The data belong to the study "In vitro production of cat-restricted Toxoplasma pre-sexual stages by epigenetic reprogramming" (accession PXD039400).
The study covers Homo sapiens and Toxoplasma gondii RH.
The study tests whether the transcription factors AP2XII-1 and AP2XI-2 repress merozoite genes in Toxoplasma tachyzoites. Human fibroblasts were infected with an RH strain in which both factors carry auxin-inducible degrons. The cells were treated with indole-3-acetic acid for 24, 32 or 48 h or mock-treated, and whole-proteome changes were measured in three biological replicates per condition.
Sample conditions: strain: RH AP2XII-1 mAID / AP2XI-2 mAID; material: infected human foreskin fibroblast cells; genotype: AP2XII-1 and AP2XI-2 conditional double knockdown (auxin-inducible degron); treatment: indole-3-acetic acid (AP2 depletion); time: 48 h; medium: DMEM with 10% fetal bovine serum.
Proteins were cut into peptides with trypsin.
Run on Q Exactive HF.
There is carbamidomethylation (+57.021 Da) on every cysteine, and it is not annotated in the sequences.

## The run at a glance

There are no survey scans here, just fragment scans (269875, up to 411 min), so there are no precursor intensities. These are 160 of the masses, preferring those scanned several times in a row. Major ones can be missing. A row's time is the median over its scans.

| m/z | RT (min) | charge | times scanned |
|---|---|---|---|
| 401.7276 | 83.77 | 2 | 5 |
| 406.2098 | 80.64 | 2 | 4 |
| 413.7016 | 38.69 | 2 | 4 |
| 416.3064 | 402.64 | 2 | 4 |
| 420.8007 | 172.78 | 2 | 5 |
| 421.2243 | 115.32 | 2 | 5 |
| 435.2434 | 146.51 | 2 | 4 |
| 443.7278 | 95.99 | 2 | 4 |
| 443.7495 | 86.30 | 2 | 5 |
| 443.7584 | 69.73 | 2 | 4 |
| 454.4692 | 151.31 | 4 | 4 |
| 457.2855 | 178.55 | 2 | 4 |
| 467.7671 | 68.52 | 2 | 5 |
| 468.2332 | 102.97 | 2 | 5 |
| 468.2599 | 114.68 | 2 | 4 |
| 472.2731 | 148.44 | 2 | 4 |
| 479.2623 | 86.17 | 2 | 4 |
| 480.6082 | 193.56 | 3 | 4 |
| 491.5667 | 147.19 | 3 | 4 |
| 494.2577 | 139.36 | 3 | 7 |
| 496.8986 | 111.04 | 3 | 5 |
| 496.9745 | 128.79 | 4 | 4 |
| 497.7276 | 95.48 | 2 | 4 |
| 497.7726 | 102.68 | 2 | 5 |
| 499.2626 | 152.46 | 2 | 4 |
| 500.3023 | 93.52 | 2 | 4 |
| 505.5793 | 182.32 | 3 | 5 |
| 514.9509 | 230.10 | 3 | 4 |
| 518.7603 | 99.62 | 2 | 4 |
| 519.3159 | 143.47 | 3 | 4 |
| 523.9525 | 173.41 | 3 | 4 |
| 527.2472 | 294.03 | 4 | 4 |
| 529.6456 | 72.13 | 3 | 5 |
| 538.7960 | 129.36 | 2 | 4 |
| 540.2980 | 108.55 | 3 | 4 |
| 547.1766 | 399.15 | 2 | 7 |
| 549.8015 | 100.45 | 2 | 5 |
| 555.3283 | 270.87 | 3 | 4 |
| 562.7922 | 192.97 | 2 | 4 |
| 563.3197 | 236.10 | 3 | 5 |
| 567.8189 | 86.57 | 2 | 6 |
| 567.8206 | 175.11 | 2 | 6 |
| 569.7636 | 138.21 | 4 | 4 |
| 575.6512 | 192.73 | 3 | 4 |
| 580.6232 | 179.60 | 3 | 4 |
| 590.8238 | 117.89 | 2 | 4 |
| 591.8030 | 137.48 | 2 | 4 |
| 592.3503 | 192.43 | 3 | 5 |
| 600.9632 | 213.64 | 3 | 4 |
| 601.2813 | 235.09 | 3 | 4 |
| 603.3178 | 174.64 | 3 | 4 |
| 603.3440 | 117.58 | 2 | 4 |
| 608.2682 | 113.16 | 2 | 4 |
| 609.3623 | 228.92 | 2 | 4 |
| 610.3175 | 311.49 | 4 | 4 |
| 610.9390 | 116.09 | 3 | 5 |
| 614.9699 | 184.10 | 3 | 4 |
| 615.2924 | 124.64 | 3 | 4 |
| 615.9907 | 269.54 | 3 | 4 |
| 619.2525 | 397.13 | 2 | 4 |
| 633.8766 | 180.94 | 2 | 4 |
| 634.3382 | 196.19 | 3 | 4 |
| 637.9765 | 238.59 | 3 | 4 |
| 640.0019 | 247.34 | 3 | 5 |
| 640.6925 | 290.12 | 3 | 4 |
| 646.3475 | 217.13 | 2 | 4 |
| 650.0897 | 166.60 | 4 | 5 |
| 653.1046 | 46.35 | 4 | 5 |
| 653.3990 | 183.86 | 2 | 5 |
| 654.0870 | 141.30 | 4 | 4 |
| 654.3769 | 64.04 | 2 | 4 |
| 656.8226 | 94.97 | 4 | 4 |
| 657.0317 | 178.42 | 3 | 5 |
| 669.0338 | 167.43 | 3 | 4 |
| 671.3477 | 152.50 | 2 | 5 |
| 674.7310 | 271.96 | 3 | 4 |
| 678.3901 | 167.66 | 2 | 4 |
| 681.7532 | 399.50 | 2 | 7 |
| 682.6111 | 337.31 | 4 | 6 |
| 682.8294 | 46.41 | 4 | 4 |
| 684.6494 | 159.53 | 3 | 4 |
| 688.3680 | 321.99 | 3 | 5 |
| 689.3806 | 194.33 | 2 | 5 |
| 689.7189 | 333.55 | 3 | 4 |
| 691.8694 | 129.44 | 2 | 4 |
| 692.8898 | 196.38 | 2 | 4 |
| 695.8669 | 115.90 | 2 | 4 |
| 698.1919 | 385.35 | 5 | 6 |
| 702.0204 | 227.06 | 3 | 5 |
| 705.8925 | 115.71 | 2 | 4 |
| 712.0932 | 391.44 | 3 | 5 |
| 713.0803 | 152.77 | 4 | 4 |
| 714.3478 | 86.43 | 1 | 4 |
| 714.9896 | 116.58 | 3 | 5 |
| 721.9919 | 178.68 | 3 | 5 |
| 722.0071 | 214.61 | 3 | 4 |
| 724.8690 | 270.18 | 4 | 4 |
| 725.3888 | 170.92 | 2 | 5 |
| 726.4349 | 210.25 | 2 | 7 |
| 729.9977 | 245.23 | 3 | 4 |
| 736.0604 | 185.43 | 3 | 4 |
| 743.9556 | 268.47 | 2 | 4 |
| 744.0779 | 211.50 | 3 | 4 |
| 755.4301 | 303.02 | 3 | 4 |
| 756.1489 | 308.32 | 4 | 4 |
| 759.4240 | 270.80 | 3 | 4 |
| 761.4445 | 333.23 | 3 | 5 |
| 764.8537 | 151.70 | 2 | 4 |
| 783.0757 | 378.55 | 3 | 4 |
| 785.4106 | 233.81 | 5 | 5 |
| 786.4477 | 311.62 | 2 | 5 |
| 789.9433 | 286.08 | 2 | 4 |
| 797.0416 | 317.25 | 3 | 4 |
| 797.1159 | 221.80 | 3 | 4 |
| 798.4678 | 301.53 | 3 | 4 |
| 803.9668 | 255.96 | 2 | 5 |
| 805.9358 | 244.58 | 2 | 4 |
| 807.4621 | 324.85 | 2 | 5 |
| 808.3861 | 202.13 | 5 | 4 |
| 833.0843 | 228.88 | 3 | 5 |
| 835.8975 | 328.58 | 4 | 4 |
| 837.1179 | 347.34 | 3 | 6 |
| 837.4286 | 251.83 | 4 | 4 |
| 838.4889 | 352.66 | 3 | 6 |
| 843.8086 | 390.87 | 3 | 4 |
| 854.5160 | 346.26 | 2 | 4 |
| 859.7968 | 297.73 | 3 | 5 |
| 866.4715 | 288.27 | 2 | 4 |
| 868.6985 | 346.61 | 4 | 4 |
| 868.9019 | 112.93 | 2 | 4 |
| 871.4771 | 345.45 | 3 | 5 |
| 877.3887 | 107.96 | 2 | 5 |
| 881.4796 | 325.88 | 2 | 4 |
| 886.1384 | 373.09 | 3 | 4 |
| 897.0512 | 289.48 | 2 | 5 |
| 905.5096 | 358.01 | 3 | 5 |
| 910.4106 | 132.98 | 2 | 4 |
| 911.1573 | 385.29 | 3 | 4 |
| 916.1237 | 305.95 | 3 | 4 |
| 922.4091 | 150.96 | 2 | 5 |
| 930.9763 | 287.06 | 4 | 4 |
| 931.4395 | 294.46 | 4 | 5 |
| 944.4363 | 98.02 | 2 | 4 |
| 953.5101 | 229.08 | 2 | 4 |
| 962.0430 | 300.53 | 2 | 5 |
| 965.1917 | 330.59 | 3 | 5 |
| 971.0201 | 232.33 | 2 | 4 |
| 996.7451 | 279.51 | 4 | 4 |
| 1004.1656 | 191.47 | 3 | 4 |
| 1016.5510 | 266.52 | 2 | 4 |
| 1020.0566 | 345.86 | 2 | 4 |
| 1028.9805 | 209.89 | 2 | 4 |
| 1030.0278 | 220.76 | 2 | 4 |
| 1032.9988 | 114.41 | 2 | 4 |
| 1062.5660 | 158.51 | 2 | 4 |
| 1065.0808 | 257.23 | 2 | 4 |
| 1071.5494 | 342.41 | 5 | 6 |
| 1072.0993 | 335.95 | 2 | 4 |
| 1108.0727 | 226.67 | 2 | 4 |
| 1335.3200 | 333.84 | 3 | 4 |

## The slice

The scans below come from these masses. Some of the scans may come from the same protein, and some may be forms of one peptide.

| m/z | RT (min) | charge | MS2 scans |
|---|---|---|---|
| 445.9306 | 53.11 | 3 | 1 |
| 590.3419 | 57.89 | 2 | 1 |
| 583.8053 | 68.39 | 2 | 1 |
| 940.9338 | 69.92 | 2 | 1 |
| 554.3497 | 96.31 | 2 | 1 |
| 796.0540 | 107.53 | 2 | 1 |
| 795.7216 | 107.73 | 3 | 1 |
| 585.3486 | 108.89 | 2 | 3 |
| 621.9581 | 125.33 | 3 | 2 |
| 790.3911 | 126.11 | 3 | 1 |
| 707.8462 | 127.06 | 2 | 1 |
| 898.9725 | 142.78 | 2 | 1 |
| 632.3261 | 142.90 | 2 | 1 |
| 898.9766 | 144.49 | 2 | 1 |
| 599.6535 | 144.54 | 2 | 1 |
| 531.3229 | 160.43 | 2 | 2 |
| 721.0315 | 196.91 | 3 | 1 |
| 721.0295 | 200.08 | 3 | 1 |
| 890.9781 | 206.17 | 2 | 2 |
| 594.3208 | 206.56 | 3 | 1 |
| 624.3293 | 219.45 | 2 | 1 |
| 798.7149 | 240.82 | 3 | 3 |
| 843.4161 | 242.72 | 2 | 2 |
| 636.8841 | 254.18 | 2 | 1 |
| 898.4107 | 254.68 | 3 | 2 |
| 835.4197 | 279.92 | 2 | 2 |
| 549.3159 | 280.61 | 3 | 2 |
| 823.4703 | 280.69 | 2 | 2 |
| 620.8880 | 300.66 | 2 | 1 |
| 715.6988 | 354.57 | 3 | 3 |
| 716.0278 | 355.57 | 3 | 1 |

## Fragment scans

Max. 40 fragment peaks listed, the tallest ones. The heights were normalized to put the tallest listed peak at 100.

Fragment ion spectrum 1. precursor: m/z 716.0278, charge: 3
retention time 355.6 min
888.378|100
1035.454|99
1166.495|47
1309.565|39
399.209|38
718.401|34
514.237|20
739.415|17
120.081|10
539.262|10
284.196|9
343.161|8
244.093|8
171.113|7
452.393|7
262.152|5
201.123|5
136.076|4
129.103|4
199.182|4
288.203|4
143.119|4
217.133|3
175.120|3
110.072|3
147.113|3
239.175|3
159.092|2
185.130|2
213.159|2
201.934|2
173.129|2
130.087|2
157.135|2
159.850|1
Leading candidate: VALLDQVVAAMFGTTDN(deam)HSR [0.90]
Ion assignments:
175.12 → y1+
262.15 → y2+
399.21 → y3+
514.24 → y4+
888.38 → y8+
1035.45 → y9+
1166.50 → y10+
171.11 → b2+
284.20 → b3+
143.12 → a2+
157.14 → AL-CO internal
185.13 → AL internal
244.09 → DQ internal
343.16 → DQV internal
110.07 → immonium H
120.08 → immonium F

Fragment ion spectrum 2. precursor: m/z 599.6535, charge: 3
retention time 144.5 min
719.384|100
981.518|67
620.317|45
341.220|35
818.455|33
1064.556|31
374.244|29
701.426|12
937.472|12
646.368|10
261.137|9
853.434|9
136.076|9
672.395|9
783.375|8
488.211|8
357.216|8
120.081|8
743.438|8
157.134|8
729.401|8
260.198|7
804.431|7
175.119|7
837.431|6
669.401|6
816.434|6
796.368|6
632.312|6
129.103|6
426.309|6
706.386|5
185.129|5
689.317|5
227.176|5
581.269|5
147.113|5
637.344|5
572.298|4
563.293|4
Leading candidate: AIVASNIM(ox)YVVGQYPR [0.99]
Ion assignments:
175.12 → y1+
563.29 → y4+
620.32 → y5+
719.38 → y6+
818.46 → y7+
981.52 → y8+
185.13 → b2+
669.40 → b7+
816.43 → b8+
1064.56 → y9-CH4SO+
157.13 → a2+
136.08 → immonium Y

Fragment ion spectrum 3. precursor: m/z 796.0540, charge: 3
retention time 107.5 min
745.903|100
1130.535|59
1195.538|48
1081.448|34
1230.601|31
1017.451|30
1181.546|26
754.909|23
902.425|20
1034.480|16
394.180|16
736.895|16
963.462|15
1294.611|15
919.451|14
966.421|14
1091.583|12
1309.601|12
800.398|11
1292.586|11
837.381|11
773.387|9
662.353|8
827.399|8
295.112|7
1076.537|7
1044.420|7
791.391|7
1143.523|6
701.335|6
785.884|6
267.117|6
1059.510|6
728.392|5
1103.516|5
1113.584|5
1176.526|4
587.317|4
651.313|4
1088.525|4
Leading candidate: M(ox)AKPQEVYIQFDQETGEVTR picked at isotope +1 [0.85]; or another sequence or form [0.15]
Ion assignments:
662.35 → y6+
791.39 → y7+
919.45 → y8+
1034.48 → y9+
1181.55 → y10+
1309.60 → y11+
701.34 → b6+
800.40 → b7+
963.46 → b8+
1076.54 → b9+
773.39 → y7-H2O+
902.43 → y8-NH3+
1017.45 → y9-NH3+
1292.59 → y11-NH3+
1059.51 → b9-NH3+

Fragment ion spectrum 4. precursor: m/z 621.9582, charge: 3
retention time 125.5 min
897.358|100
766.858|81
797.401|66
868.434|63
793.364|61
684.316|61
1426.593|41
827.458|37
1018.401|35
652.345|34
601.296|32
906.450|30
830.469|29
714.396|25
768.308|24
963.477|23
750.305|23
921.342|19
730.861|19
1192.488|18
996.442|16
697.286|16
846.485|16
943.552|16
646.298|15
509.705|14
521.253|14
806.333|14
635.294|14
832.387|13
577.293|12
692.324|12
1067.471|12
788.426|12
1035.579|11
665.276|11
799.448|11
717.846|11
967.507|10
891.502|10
Leading candidate: DHEVDTAEVALYNTMR [0.99]
Ion assignments:
521.25 → y4+
684.32 → y5+
797.40 → y6+
868.43 → y7+
967.51 → y8+
692.32 → y12++
697.29 → b6+
768.31 → b7+
897.36 → b8+
996.44 → b9+
1067.47 → b10+
750.31 → b7-H2O+

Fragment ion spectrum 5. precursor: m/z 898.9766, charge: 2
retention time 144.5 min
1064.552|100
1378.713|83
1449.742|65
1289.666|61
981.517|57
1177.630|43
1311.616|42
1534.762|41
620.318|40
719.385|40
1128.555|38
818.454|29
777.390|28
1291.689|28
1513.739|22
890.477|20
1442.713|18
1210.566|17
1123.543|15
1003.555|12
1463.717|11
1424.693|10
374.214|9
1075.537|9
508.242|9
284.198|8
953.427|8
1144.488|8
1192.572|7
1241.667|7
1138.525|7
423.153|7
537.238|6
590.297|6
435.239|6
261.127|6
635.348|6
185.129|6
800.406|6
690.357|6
The same neutral mass as scan 2, in a different charge state and at about the same time. Shared peaks include that scan's b2+, y5+, y6+, y7+ and y8+.
Leading candidate: AIVASNIM(ox)YVVGQYPR [0.99]
Ion assignments:
435.24 → y3+
620.32 → y5+
719.39 → y6+
818.45 → y7+
981.52 → y8+
1128.56 → y9+
1442.71 → y12+
1513.74 → y13+
185.13 → b2+
284.20 → b3+
1177.63 → b11+
1064.55 → y9-CH4SO+
1291.69 → y11-CH4SO+
1378.71 → y12-CH4SO+
1424.69 → y12-H2O+

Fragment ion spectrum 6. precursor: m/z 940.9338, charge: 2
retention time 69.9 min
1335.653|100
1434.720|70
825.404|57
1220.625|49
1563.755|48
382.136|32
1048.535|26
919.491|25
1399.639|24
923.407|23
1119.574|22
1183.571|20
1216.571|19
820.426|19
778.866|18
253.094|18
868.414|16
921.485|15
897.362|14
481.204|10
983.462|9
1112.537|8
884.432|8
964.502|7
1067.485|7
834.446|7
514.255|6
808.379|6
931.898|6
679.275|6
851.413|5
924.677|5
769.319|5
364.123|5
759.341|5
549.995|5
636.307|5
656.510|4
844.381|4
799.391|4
Leading candidate: DHEVDTAEVALYNTM(ox)R picked at isotope +1 [0.90]
Ion assignments:
884.43 → y7+
1112.54 → y9+
1183.57 → y10+
1399.64 → y12+
253.09 → b2+
382.14 → b3+
481.20 → b4+
897.36 → b8+
636.31 → y5-CH4SO+
820.43 → y7-CH4SO+
1119.57 → y10-CH4SO+
1220.63 → y11-CH4SO+
1335.65 → y12-CH4SO+
1434.72 → y13-CH4SO+
364.12 → b3-H2O+
679.28 → b6-H2O+
844.38 → b15-H2O++
931.90 → p-NH3++

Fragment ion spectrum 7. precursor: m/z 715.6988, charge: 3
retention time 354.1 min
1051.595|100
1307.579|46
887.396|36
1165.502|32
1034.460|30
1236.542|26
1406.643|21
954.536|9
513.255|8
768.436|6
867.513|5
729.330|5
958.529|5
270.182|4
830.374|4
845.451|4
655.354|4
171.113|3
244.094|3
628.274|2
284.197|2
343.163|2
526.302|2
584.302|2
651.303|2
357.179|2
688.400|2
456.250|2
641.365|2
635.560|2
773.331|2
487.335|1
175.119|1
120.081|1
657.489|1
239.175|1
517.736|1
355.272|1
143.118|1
Compared with scan 1, the neutral mass is about 0.99 Da lighter. Shared peaks include that scan's b2+, b3+ and y1+. Shifted by that mass: that scan's y4+ to 513.26, y8+ to 887.40, y9+ to 1034.46, y10+ to 1165.50.
Leading candidate: VALLDQVVAAMFGTTDNHSR [0.99]
Ion assignments:
175.12 → y1+
513.26 → y4+
628.27 → y5+
729.33 → y6+
830.37 → y7+
887.40 → y8+
1034.46 → y9+
517.74 → y9++
1165.50 → y10+
1236.54 → y11+
1307.58 → y12+
1406.64 → y13+
171.11 → b2+
284.20 → b3+
143.12 → a2+
244.09 → DQ internal
270.18 → VVA internal
343.16 → DQV internal
357.18 → LDQ internal
120.08 → immonium F

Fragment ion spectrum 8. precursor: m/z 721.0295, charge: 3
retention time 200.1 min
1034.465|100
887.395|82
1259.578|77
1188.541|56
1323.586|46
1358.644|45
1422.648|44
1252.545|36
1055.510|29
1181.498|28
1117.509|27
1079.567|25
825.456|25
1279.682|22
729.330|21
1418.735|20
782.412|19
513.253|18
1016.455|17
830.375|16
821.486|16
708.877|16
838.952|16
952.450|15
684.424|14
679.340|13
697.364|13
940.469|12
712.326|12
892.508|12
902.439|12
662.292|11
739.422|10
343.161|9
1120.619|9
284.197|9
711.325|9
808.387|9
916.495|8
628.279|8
Against scan 7, this peptide measures about 15.99 Da heavier. Shared peaks include that scan's b3+, y4+, y5+, y6+, y7+, y8+ and y9+. Shifted by that mass: that scan's y10+ to 1181.50, y11+ to 1252.55, y12+ to 1323.59, y13+ to 1422.65.
Leading candidate: VALLDQVVAAM(ox)FGTTDNHSR [0.99]
Ion assignments:
513.25 → y4+
628.28 → y5+
729.33 → y6+
830.38 → y7+
887.40 → y8+
1034.47 → y9+
1181.50 → y10+
1252.55 → y11+
1323.59 → y12+
662.29 → y12++
1422.65 → y13+
284.20 → b3+
739.42 → b7+
711.33 → y6-H2O+
1016.46 → y9-H2O+
1117.51 → y10-CH4SO+
1188.54 → y11-CH4SO+
1259.58 → y12-CH4SO+
1358.64 → y13-CH4SO+
821.49 → b8-NH3+
892.51 → b9-NH3+
343.16 → DQV internal

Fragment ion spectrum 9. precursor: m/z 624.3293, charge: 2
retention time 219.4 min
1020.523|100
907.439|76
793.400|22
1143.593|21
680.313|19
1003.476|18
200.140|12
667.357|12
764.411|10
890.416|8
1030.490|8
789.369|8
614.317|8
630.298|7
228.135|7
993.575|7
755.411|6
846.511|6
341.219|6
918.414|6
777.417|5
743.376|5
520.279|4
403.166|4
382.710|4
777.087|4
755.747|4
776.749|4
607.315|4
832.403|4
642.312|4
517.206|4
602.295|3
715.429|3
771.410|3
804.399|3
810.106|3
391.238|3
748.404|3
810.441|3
Leading candidate: NLLNLCELMK [0.99]
Ion assignments:
391.24 → y3+
520.28 → y4+
680.31 → y5+
793.40 → y6+
907.44 → y7+
1020.52 → y8+
228.14 → b2+
341.22 → b3+
890.42 → y7-NH3+
200.14 → a2+
403.17 → LCE internal
517.21 → NLCE internal

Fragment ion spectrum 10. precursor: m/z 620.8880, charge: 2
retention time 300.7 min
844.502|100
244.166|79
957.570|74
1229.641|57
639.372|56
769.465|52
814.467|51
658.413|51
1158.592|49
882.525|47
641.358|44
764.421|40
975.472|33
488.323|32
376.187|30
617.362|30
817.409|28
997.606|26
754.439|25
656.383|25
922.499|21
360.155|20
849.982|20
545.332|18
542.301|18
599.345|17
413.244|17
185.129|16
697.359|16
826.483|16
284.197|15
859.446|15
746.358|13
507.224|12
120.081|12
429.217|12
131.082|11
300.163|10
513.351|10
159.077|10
Leading candidate: LAVLWLELVGK [0.99]
Ion assignments:
545.33 → y5+
658.41 → y6+
844.50 → y7+
957.57 → y8+
185.13 → b2+
284.20 → b3+
826.48 → y7-H2O+
429.22 → WLE internal
542.30 → LWLE internal

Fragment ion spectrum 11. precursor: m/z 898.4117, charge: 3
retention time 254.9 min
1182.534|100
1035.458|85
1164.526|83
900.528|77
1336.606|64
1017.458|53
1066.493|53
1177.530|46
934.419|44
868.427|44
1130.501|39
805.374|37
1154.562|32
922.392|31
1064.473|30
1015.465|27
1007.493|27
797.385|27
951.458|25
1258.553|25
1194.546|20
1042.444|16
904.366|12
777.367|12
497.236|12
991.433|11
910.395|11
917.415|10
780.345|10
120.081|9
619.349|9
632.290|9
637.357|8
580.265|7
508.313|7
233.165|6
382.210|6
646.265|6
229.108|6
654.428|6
Leading candidate: LFEFMHETFPGVQDM(ox)ACETFLK [0.99]
Ion assignments:
508.31 → y4+
637.36 → y5+
797.39 → y6+
868.43 → y7+
1015.47 → y8+
1130.50 → y9+
1258.55 → y10+
805.37 → b6+
934.42 → b7+
1035.46 → b8+
1182.53 → b9+
1336.61 → b11+
619.35 → y5-H2O+
951.46 → y8-CH4SO+
1066.49 → y9-CH4SO+
1194.55 → y10-CH4SO+
1017.46 → b8-H2O+
1164.53 → b9-H2O+
233.17 → a2+
382.21 → PGVQ internal
497.24 → PGVQD internal
120.08 → immonium F

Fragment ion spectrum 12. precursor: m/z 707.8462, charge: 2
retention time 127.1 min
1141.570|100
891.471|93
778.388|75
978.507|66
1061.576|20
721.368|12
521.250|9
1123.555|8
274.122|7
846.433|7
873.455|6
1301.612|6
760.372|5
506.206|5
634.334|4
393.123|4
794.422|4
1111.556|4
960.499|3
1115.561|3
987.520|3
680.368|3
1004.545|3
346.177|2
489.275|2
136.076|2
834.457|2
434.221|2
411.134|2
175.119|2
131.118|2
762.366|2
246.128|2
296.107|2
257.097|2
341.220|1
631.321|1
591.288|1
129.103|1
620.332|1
Leading candidate: LCYSIGSISGAMR [0.99]
Ion assignments:
175.12 → y1+
434.22 → y4+
521.25 → y5+
634.33 → y6+
721.37 → y7+
778.39 → y8+
891.47 → y9+
978.51 → y10+
1141.57 → y11+
1301.61 → y12+
274.12 → b2+
760.37 → y8-H2O+
873.46 → y9-H2O+
960.50 → y10-H2O+
1123.56 → y11-H2O+
506.21 → b4-H2O+
246.13 → a2+
393.12 → CYS-H2O internal
411.13 → CYS internal
136.08 → immonium Y

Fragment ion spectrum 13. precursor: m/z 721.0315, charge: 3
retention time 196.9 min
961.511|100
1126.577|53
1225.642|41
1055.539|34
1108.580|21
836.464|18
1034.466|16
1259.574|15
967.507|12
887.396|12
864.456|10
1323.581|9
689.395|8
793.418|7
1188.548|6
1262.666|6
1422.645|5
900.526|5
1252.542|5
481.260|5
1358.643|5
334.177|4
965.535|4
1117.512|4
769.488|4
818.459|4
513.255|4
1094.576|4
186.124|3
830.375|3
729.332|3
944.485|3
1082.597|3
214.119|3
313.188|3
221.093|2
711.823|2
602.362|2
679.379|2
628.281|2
Same precursor as scan 8, but 3 min earlier. Recurring here: that scan's y5+, y6+, y7+, y8+, y9+, y11+, y12+ and y13+.
Leading candidate: VALLDQVVAAM(ox)FGTTDNHSR [0.90]
Ion assignments:
513.26 → y4+
628.28 → y5+
729.33 → y6+
830.38 → y7+
887.40 → y8+
1034.47 → y9+
1252.54 → y11+
1323.58 → y12+
1422.65 → y13+
711.82 → y13++
1188.55 → y11-CH4SO+
1259.57 → y12-CH4SO+
1358.64 → y13-CH4SO+
Probable co-eluting peptide: KLVVLSEMPAEFSVDELKK/3 at m/z 721.40, with b7+ 769.49, y7+ 818.46, b8+ 900.53, y8+ 965.54, y9+ 1094.58, y11+ 1262.67

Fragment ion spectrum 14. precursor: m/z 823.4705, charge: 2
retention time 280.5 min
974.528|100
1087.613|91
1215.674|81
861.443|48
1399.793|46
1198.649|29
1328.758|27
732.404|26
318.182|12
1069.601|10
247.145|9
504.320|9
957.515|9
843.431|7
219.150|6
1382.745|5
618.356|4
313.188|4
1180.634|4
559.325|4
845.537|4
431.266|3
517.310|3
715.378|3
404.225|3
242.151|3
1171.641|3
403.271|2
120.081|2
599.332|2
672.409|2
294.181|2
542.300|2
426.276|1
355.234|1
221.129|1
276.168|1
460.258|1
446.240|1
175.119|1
Leading candidate: FVALQILENTIQTR [0.99]
Ion assignments:
175.12 → y1+
276.17 → y2+
404.23 → y3+
517.31 → y4+
618.36 → y5+
732.40 → y6+
861.44 → y7+
974.53 → y8+
1087.61 → y9+
1215.67 → y10+
1328.76 → y11+
1399.79 → y12+
247.15 → b2+
318.18 → b3+
431.27 → b4+
559.33 → b5+
672.41 → b6+
715.38 → y6-NH3+
843.43 → y7-H2O+
1069.60 → y9-H2O+
1198.65 → y10-NH3+
599.33 → y10-H2O++
542.30 → b5-NH3+
219.15 → a2+
403.27 → a4+
242.15 → LQ internal
313.19 → ALQ internal
355.23 → LQI internal
120.08 → immonium F

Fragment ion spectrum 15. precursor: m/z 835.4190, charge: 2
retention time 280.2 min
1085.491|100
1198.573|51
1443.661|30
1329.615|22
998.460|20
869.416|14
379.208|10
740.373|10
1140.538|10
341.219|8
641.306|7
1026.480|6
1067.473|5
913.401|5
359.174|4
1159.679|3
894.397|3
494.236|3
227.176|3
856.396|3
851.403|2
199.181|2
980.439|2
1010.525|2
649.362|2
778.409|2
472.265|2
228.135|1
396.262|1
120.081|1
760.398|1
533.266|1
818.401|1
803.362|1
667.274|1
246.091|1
Leading candidate: LLNMLSEEVFDFGR [0.99]
Ion assignments:
379.21 → y3+
494.24 → y4+
641.31 → y5+
740.37 → y6+
869.42 → y7+
998.46 → y8+
1085.49 → y9+
1198.57 → y10+
1329.62 → y11+
1443.66 → y12+
227.18 → b2+
341.22 → b3+
851.40 → y7-H2O+
1067.47 → y9-H2O+
199.18 → a2+
228.14 → LN internal
246.09 → NM internal
359.17 → LNM internal
120.08 → immonium F

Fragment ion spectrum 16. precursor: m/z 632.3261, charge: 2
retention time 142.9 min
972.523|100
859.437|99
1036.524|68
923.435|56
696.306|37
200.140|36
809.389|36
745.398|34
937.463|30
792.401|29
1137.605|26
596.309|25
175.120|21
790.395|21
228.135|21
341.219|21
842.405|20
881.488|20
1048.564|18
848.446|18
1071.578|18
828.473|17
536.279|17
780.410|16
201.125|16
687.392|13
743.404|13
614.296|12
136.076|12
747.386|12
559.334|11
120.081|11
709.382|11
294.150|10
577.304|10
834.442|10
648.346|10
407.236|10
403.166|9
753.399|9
Against scan 9, this peptide measures about 15.99 Da heavier. Recurring here: scan 9's b2+ and b3+. Moved by the same mass: scan 9's y3+ to 407.24, y4+ to 536.28, y5+ to 696.31, y6+ to 809.39, y7+ to 923.44.
Leading candidate: NLLNLCELM(ox)K [0.99]
Ion assignments:
294.15 → y2+
407.24 → y3+
536.28 → y4+
696.31 → y5+
809.39 → y6+
923.44 → y7+
1036.52 → y8+
228.14 → b2+
341.22 → b3+
745.40 → y6-CH4SO+
859.44 → y7-CH4SO+
972.52 → y8-CH4SO+
200.14 → a2+
403.17 → LCE internal

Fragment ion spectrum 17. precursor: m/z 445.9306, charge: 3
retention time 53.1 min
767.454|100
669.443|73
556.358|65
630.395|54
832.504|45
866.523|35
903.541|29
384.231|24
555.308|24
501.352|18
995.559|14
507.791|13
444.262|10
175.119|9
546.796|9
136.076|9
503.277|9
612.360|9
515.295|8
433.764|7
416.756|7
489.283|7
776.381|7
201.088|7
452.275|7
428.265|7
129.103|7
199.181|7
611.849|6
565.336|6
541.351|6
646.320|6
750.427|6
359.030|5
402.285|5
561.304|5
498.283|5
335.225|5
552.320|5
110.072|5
Leading candidate: LLNEVHEVVKR [0.99]
Ion assignments:
175.12 → y1+
402.29 → y3+
501.35 → y4+
630.40 → y5+
767.45 → y6+
384.23 → y6++
866.52 → y7+
433.76 → y7++
995.56 → y8+
498.28 → y8++
555.31 → y9++
611.85 → y10++
750.43 → y6-NH3+
489.28 → y8-H2O++
546.80 → y9-NH3++
199.18 → a2+
110.07 → immonium H

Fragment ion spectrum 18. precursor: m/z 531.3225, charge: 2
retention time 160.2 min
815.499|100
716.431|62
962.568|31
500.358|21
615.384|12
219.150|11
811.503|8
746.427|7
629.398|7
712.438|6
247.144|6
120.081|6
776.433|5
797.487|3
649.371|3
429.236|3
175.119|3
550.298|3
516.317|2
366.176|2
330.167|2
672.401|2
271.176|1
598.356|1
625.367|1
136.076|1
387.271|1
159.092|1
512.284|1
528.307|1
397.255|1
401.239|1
Leading candidate: VFVTDLVIR [0.99]
Ion assignments:
175.12 → y1+
387.27 → y3+
500.36 → y4+
615.38 → y5+
716.43 → y6+
815.50 → y7+
962.57 → y8+
247.14 → b2+
271.18 → y2-NH3+
598.36 → y5-NH3+
797.49 → y7-H2O+
219.15 → a2+
330.17 → TDL internal
429.24 → VTDL internal
120.08 → immonium F

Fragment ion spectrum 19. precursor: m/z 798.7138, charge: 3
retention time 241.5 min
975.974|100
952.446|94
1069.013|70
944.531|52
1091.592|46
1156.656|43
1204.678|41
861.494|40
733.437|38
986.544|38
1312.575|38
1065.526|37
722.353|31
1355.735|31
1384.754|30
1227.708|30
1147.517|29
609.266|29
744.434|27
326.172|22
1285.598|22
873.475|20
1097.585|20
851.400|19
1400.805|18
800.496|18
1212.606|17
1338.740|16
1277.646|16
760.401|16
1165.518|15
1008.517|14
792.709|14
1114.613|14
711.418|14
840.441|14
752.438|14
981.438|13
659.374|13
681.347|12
Leading candidate: QEWPDRWPSFITEICQSSK [0.90]
Ion assignments:
609.27 → y5+
722.35 → y6+
851.40 → y7+
952.45 → y8+
1065.53 → y9+
1212.61 → y10+
975.97 → y16++
1069.01 → y17++
981.44 → b7-NH3+
1165.52 → b9-NH3+
1312.58 → b10-NH3+
792.71 → p-H2O+++

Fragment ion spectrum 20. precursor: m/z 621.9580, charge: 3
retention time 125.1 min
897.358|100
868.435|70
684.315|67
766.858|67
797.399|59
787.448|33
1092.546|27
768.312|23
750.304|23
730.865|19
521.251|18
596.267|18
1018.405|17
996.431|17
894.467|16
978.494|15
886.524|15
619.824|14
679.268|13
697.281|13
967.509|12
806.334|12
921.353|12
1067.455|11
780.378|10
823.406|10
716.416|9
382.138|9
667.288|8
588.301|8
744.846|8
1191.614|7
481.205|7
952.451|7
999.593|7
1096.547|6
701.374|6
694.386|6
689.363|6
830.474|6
Same precursor as scan 4 and at about the same time. Recurring here: that scan's b8+, b9+, b10+, y4+, y5+, y6+, y7+ and y8+.
Leading candidate: DHEVDTAEVALYNTMR [0.99]
Ion assignments:
521.25 → y4+
684.32 → y5+
797.40 → y6+
868.44 → y7+
967.51 → y8+
1096.55 → y9+
382.14 → b3+
481.21 → b4+
697.28 → b6+
768.31 → b7+
897.36 → b8+
996.43 → b9+
1067.46 → b10+
667.29 → y5-NH3+
780.38 → y6-NH3+
679.27 → b6-H2O+
750.30 → b7-H2O+

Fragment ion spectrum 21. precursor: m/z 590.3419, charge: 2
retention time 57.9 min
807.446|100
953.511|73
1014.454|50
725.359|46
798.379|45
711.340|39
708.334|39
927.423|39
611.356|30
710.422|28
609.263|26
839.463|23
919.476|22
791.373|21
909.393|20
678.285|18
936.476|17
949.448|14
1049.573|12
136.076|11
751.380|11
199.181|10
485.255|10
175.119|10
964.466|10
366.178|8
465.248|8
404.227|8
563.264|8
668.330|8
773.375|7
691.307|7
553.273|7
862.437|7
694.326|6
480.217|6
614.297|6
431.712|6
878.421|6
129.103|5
Compared with scan 17, this peptide measures about 156.10 Da lighter. Moved by the same mass: that scan's y6+ to 611.36 (y5+ here), y7+ to 710.42 (y6+ here), y8+ to 839.46 (y7+ here).
Leading candidate: LLNEVHEVVK [0.90]
Ion assignments:
611.36 → y5+
710.42 → y6+
839.46 → y7+
953.51 → y8+
129.10 → y1-H2O+
936.48 → y8-NH3+
1049.57 → y9-NH3+
199.18 → a2+
366.18 → EVH internal
465.25 → VHEV internal
480.22 → NEVH internal

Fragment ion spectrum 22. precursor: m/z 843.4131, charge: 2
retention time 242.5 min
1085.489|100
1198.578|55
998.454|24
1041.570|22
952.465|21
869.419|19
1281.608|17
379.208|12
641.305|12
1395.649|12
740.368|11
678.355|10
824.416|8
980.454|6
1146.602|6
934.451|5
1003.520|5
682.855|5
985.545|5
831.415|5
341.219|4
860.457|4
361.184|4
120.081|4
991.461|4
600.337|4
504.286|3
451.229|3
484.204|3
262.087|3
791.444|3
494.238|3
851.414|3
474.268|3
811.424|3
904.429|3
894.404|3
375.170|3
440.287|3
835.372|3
Relative to scan 15, the neutral mass is about 15.99 Da heavier. Shared peaks include that scan's y3+, y4+, y5+, y6+, y7+, y8+, y9+ and y10+.
Leading candidate: LLNM(ox)LSEEVFDFGR [0.99]
Ion assignments:
379.21 → y3+
494.24 → y4+
641.31 → y5+
740.37 → y6+
869.42 → y7+
998.45 → y8+
1085.49 → y9+
1198.58 → y10+
341.22 → b3+
851.41 → y7-H2O+
980.45 → y8-H2O+
1281.61 → y11-CH4SO+
1395.65 → y12-CH4SO+
262.09 → NM(ox) internal
375.17 → LNM(ox) internal
120.08 → immonium F

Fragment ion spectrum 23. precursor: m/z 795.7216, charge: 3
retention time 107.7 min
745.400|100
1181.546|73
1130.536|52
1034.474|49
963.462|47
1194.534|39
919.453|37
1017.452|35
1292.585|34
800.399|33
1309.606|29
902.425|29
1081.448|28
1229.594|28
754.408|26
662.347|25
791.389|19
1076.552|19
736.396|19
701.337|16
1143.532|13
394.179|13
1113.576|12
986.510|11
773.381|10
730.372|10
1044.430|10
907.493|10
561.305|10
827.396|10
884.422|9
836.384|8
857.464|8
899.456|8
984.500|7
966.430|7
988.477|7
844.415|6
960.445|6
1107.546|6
Leading candidate: M(ox)AKPQEVYIQFDQETGEVTR [0.99]
Ion assignments:
561.31 → y5+
662.35 → y6+
791.39 → y7+
919.45 → y8+
1034.47 → y9+
1181.55 → y10+
1309.61 → y11+
701.34 → b6+
800.40 → b7+
963.46 → b8+
1076.55 → b9+
773.38 → y7-H2O+
902.43 → y8-NH3+
1017.45 → y9-NH3+
1292.59 → y11-NH3+
736.40 → b7-CH4SO+

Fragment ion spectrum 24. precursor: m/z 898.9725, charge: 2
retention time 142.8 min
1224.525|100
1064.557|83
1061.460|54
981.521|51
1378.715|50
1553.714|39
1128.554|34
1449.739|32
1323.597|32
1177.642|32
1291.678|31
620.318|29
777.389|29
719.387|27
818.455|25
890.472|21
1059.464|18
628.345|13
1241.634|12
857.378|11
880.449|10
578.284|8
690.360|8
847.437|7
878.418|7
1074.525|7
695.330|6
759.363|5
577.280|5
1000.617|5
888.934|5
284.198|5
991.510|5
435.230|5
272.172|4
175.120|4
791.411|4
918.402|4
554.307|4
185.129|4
The same precursor as scan 5, but 2 min earlier. The peaks in common include that scan's b2+, b3+, b11+, y5+, y6+, y7+, y8+ and y9+.
Leading candidate: AIVASNIM(ox)YVVGQYPR [0.99]
Ion assignments:
175.12 → y1+
272.17 → y2+
620.32 → y5+
719.39 → y6+
818.46 → y7+
981.52 → y8+
1128.55 → y9+
1241.63 → y10+
185.13 → b2+
284.20 → b3+
1177.64 → b11+
1064.56 → y9-CH4SO+
1291.68 → y11-CH4SO+
1378.72 → y12-CH4SO+

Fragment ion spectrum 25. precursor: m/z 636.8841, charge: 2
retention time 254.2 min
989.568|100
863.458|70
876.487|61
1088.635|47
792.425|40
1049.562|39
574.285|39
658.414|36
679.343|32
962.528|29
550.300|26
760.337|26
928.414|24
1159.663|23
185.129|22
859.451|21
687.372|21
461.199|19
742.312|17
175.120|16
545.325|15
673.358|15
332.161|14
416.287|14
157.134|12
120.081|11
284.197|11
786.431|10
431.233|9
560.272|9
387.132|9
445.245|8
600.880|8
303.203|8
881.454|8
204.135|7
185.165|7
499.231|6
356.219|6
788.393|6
Compared with scan 10, the neutral mass is about 31.99 Da heavier. Shared peaks include scan 10's b2+, b3+, y5+ and y6+. Shifted by that mass: that scan's y7+ to 876.49, y8+ to 989.57.
Leading candidate: LAVLW(diox)LELVGK [0.90]
Ion assignments:
204.14 → y2+
303.20 → y3+
416.29 → y4+
545.33 → y5+
658.41 → y6+
876.49 → y7+
989.57 → y8+
1088.64 → y9+
1159.66 → y10+
185.13 → b2+
284.20 → b3+
859.45 → y7-NH3+
157.13 → a2+
332.16 → LW(diox) internal
356.22 → LEL internal
445.25 → LW(diox)L internal
574.29 → LW(diox)LE internal

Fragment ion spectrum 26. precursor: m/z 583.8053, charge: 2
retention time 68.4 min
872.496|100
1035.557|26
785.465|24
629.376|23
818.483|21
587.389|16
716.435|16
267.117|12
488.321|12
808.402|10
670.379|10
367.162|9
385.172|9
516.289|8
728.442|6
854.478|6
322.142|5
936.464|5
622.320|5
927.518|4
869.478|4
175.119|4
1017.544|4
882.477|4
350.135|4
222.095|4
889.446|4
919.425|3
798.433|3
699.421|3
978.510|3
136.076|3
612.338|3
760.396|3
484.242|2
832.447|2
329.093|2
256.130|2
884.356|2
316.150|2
Leading candidate: MYSGVLNQVR [0.99]
Ion assignments:
175.12 → y1+
516.29 → y4+
629.38 → y5+
728.44 → y6+
785.47 → y7+
872.50 → y8+
1035.56 → y9+
854.48 → y8-H2O+
1017.54 → y9-H2O+
267.12 → a2+
136.08 → immonium Y

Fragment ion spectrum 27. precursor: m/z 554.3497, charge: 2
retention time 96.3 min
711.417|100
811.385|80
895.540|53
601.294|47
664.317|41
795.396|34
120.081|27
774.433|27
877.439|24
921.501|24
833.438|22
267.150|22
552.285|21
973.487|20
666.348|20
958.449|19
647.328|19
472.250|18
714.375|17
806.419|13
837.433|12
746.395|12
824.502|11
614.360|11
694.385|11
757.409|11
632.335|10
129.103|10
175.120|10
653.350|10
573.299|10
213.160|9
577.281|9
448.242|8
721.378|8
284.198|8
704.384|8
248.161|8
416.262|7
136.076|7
Leading candidate: VLALPPQTLR [0.99]
Ion assignments:
175.12 → y1+
614.36 → y5+
711.42 → y6+
824.50 → y7+
895.54 → y8+
213.16 → b2+
284.20 → b3+
694.39 → y6-NH3+

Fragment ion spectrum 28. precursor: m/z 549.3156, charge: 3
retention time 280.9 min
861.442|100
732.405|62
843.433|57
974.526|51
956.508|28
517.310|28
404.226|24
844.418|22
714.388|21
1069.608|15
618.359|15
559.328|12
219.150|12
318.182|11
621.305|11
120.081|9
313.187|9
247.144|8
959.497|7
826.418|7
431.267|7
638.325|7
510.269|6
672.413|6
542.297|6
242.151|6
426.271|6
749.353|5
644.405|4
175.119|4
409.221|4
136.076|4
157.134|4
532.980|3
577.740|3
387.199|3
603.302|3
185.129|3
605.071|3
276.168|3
The same neutral mass as scan 14, at another charge and at about the same time. Shared peaks include scan 14's y1+, y2+, y3+, y4+, y5+, y6+, y7+ and y8+.
Leading candidate: FVALQILENTIQTR [0.99]
Ion assignments:
175.12 → y1+
276.17 → y2+
404.23 → y3+
517.31 → y4+
618.36 → y5+
732.41 → y6+
861.44 → y7+
974.53 → y8+
247.14 → b2+
318.18 → b3+
431.27 → b4+
559.33 → b5+
672.41 → b6+
387.20 → y3-NH3+
714.39 → y6-H2O+
843.43 → y7-H2O+
844.42 → y7-NH3+
1069.61 → y9-H2O+
542.30 → b5-NH3+
219.15 → a2+
157.13 → AL-CO internal
185.13 → AL internal
242.15 → LQ internal
313.19 → ALQ internal
426.27 → ALQI internal
120.08 → immonium F

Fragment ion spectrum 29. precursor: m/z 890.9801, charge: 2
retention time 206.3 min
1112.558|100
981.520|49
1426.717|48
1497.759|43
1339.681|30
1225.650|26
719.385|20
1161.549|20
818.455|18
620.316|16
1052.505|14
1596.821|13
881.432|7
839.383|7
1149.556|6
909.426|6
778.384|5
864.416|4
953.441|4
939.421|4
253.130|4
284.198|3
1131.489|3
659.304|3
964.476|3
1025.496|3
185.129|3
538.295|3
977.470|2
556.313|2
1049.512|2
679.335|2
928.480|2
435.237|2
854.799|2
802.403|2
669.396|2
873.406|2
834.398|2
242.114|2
Compared with scan 24, this peptide measures about 15.98 Da lighter. Shared peaks include scan 24's b2+, b3+, y5+, y6+, y7+ and y8+. Moved by the same mass: that scan's y9+ to 1112.56, y10+ to 1225.65.
Leading candidate: AIVASNIMYVVGQYPR [0.99]
Ion assignments:
435.24 → y3+
620.32 → y5+
719.39 → y6+
818.46 → y7+
981.52 → y8+
1112.56 → y9+
1225.65 → y10+
1339.68 → y11+
1426.72 → y12+
1497.76 → y13+
1596.82 → y14+
185.13 → b2+
284.20 → b3+
556.31 → b6+
669.40 → b7+
538.30 → b6-H2O+

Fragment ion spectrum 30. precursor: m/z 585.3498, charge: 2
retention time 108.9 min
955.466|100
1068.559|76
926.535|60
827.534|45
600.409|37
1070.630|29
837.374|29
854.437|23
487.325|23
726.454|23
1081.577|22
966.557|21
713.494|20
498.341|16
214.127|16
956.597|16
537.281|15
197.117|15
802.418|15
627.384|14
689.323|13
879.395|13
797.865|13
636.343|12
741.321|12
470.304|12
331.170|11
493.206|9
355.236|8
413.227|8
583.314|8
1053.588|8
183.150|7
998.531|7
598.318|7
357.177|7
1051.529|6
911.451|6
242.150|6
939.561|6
Leading candidate: VNENLIQIVK [0.99]
Ion assignments:
487.33 → y4+
600.41 → y5+
713.49 → y6+
827.53 → y7+
1070.63 → y9+
939.56 → y8-NH3+
1053.59 → y9-NH3+
355.24 → LIQ internal
357.18 → ENL internal

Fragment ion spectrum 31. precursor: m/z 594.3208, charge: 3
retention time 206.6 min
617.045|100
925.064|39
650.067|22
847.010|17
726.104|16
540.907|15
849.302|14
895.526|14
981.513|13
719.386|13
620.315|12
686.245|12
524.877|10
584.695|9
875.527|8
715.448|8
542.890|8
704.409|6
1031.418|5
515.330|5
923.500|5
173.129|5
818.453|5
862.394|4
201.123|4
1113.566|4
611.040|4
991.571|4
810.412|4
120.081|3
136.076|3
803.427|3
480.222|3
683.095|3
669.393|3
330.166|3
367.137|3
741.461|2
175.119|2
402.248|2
The same neutral mass as scan 29, at another charge and at about the same time. Shared peaks include that scan's b7+, y5+, y6+, y7+ and y8+.
Leading candidate: AIVASNIMYVVGQYPR [0.90]
Ion assignments:
175.12 → y1+
620.32 → y5+
719.39 → y6+
818.45 → y7+
981.51 → y8+
669.39 → b7+
136.08 → immonium Y

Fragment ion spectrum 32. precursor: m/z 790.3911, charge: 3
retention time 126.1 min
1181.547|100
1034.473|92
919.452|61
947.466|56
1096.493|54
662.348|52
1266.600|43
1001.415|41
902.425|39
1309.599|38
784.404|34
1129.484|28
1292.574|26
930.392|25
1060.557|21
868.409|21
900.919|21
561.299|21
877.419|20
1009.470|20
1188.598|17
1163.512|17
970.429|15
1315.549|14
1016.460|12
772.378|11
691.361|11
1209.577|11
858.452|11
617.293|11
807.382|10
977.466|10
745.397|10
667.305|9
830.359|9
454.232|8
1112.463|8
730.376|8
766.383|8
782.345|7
Relative to scan 23, the neutral mass is about 15.99 Da lighter. The peaks in common include that scan's y5+, y6+, y8+, y9+, y10+ and y11+. Shifted by that mass: scan 23's b7+ to 784.40, b8+ to 947.47, b9+ to 1060.56.
Leading candidate: MAKPQEVYIQFDQETGEVTR [0.90]
Ion assignments:
561.30 → y5+
662.35 → y6+
919.45 → y8+
1034.47 → y9+
1181.55 → y10+
1309.60 → y11+
784.40 → b7+
947.47 → b8+
1060.56 → b9+
1188.60 → b10+
902.43 → y8-NH3+
1016.46 → y9-H2O+
1292.57 → y11-NH3+
766.38 → b7-H2O+
454.23 → PQEV internal
617.29 → PQEVY internal
730.38 → PQEVYI internal

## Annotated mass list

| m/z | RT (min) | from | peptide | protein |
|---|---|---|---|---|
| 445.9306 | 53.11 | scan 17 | LLNEVHEVVKR | Exportin, putative (B9QCZ2) |
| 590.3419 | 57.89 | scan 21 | LLNEVHEVVK | Exportin, putative (B9QCZ2) |
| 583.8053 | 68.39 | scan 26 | MYSGVLNQVR | Exportin, putative (B9QCZ2) |
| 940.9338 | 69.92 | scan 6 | DHEVDTAEVALYNTM(ox)R picked at isotope +1 | Exportin, putative (B9QCZ2) |
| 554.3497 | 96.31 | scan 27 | VLALPPQTLR | Exportin, putative (B9QCZ2) |
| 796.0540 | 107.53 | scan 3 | M(ox)AKPQEVYIQFDQETGEVTR picked at isotope +1 | Exportin, putative (B9QCZ2) |
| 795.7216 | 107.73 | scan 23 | M(ox)AKPQEVYIQFDQETGEVTR | Exportin, putative (B9QCZ2) |
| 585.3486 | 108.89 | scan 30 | VNENLIQIVK | Exportin, putative (B9QCZ2) |
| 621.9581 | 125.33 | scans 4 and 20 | DHEVDTAEVALYNTMR | Exportin, putative (B9QCZ2) |
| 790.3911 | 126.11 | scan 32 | MAKPQEVYIQFDQETGEVTR | Exportin, putative (B9QCZ2) |
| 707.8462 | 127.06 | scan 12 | LCYSIGSISGAMR | Exportin, putative (B9QCZ2) |
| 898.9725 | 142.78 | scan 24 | AIVASNIM(ox)YVVGQYPR | Exportin, putative (B9QCZ2) |
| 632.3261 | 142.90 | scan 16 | NLLNLCELM(ox)K | Exportin, putative (B9QCZ2) |
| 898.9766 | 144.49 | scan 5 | AIVASNIM(ox)YVVGQYPR | Exportin, putative (B9QCZ2) |
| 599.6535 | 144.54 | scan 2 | AIVASNIM(ox)YVVGQYPR | Exportin, putative (B9QCZ2) |
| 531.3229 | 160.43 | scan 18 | VFVTDLVIR | Exportin, putative (B9QCZ2) |
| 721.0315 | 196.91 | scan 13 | VALLDQVVAAM(ox)FGTTDNHSR | Exportin, putative (B9QCZ2) |
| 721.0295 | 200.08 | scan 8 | VALLDQVVAAM(ox)FGTTDNHSR | Exportin, putative (B9QCZ2) |
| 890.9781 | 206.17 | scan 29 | AIVASNIMYVVGQYPR | Exportin, putative (B9QCZ2) |
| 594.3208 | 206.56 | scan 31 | AIVASNIMYVVGQYPR | Exportin, putative (B9QCZ2) |
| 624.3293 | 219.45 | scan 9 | NLLNLCELMK | Exportin, putative (B9QCZ2) |
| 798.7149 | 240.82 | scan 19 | QEWPDRWPSFITEICQSSK | Exportin, putative (B9QCZ2) |
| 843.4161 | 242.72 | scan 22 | LLNM(ox)LSEEVFDFGR | Exportin, putative (B9QCZ2) |
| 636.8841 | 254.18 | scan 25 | LAVLW(diox)LELVGK | Exportin, putative (B9QCZ2) |
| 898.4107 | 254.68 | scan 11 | LFEFMHETFPGVQDM(ox)ACETFLK | Exportin, putative (B9QCZ2) |
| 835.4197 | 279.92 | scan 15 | LLNMLSEEVFDFGR | Exportin, putative (B9QCZ2) |
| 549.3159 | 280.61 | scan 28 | FVALQILENTIQTR | Exportin, putative (B9QCZ2) |
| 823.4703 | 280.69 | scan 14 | FVALQILENTIQTR | Exportin, putative (B9QCZ2) |
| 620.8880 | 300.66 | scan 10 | LAVLWLELVGK | Exportin, putative (B9QCZ2) |
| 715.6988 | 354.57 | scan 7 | VALLDQVVAAMFGTTDNHSR | Exportin, putative (B9QCZ2) |
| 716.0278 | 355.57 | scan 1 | VALLDQVVAAMFGTTDN(deam)HSR | Exportin, putative (B9QCZ2) |

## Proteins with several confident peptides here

- Scans 1, 2, 3, 4, 5, 6, 7, 8, 9, 10, 11, 12, 13, 14, 15, 16, 17, 18, 19, 20, 21, 22, 23, 24, 25, 26, 27, 28, 29, 30, 31 and 32: 17 peptides of Exportin, putative (BN1205_002330, B9QCZ2, Toxoplasma gondii). These scans cover residues 21-40, 74-87, 101-109, 127-155, 167-180, 291-311, 394-404, 449-458, 465-500, 544-556, 570-579, 585-600 and 616-637 of its 1125 residues.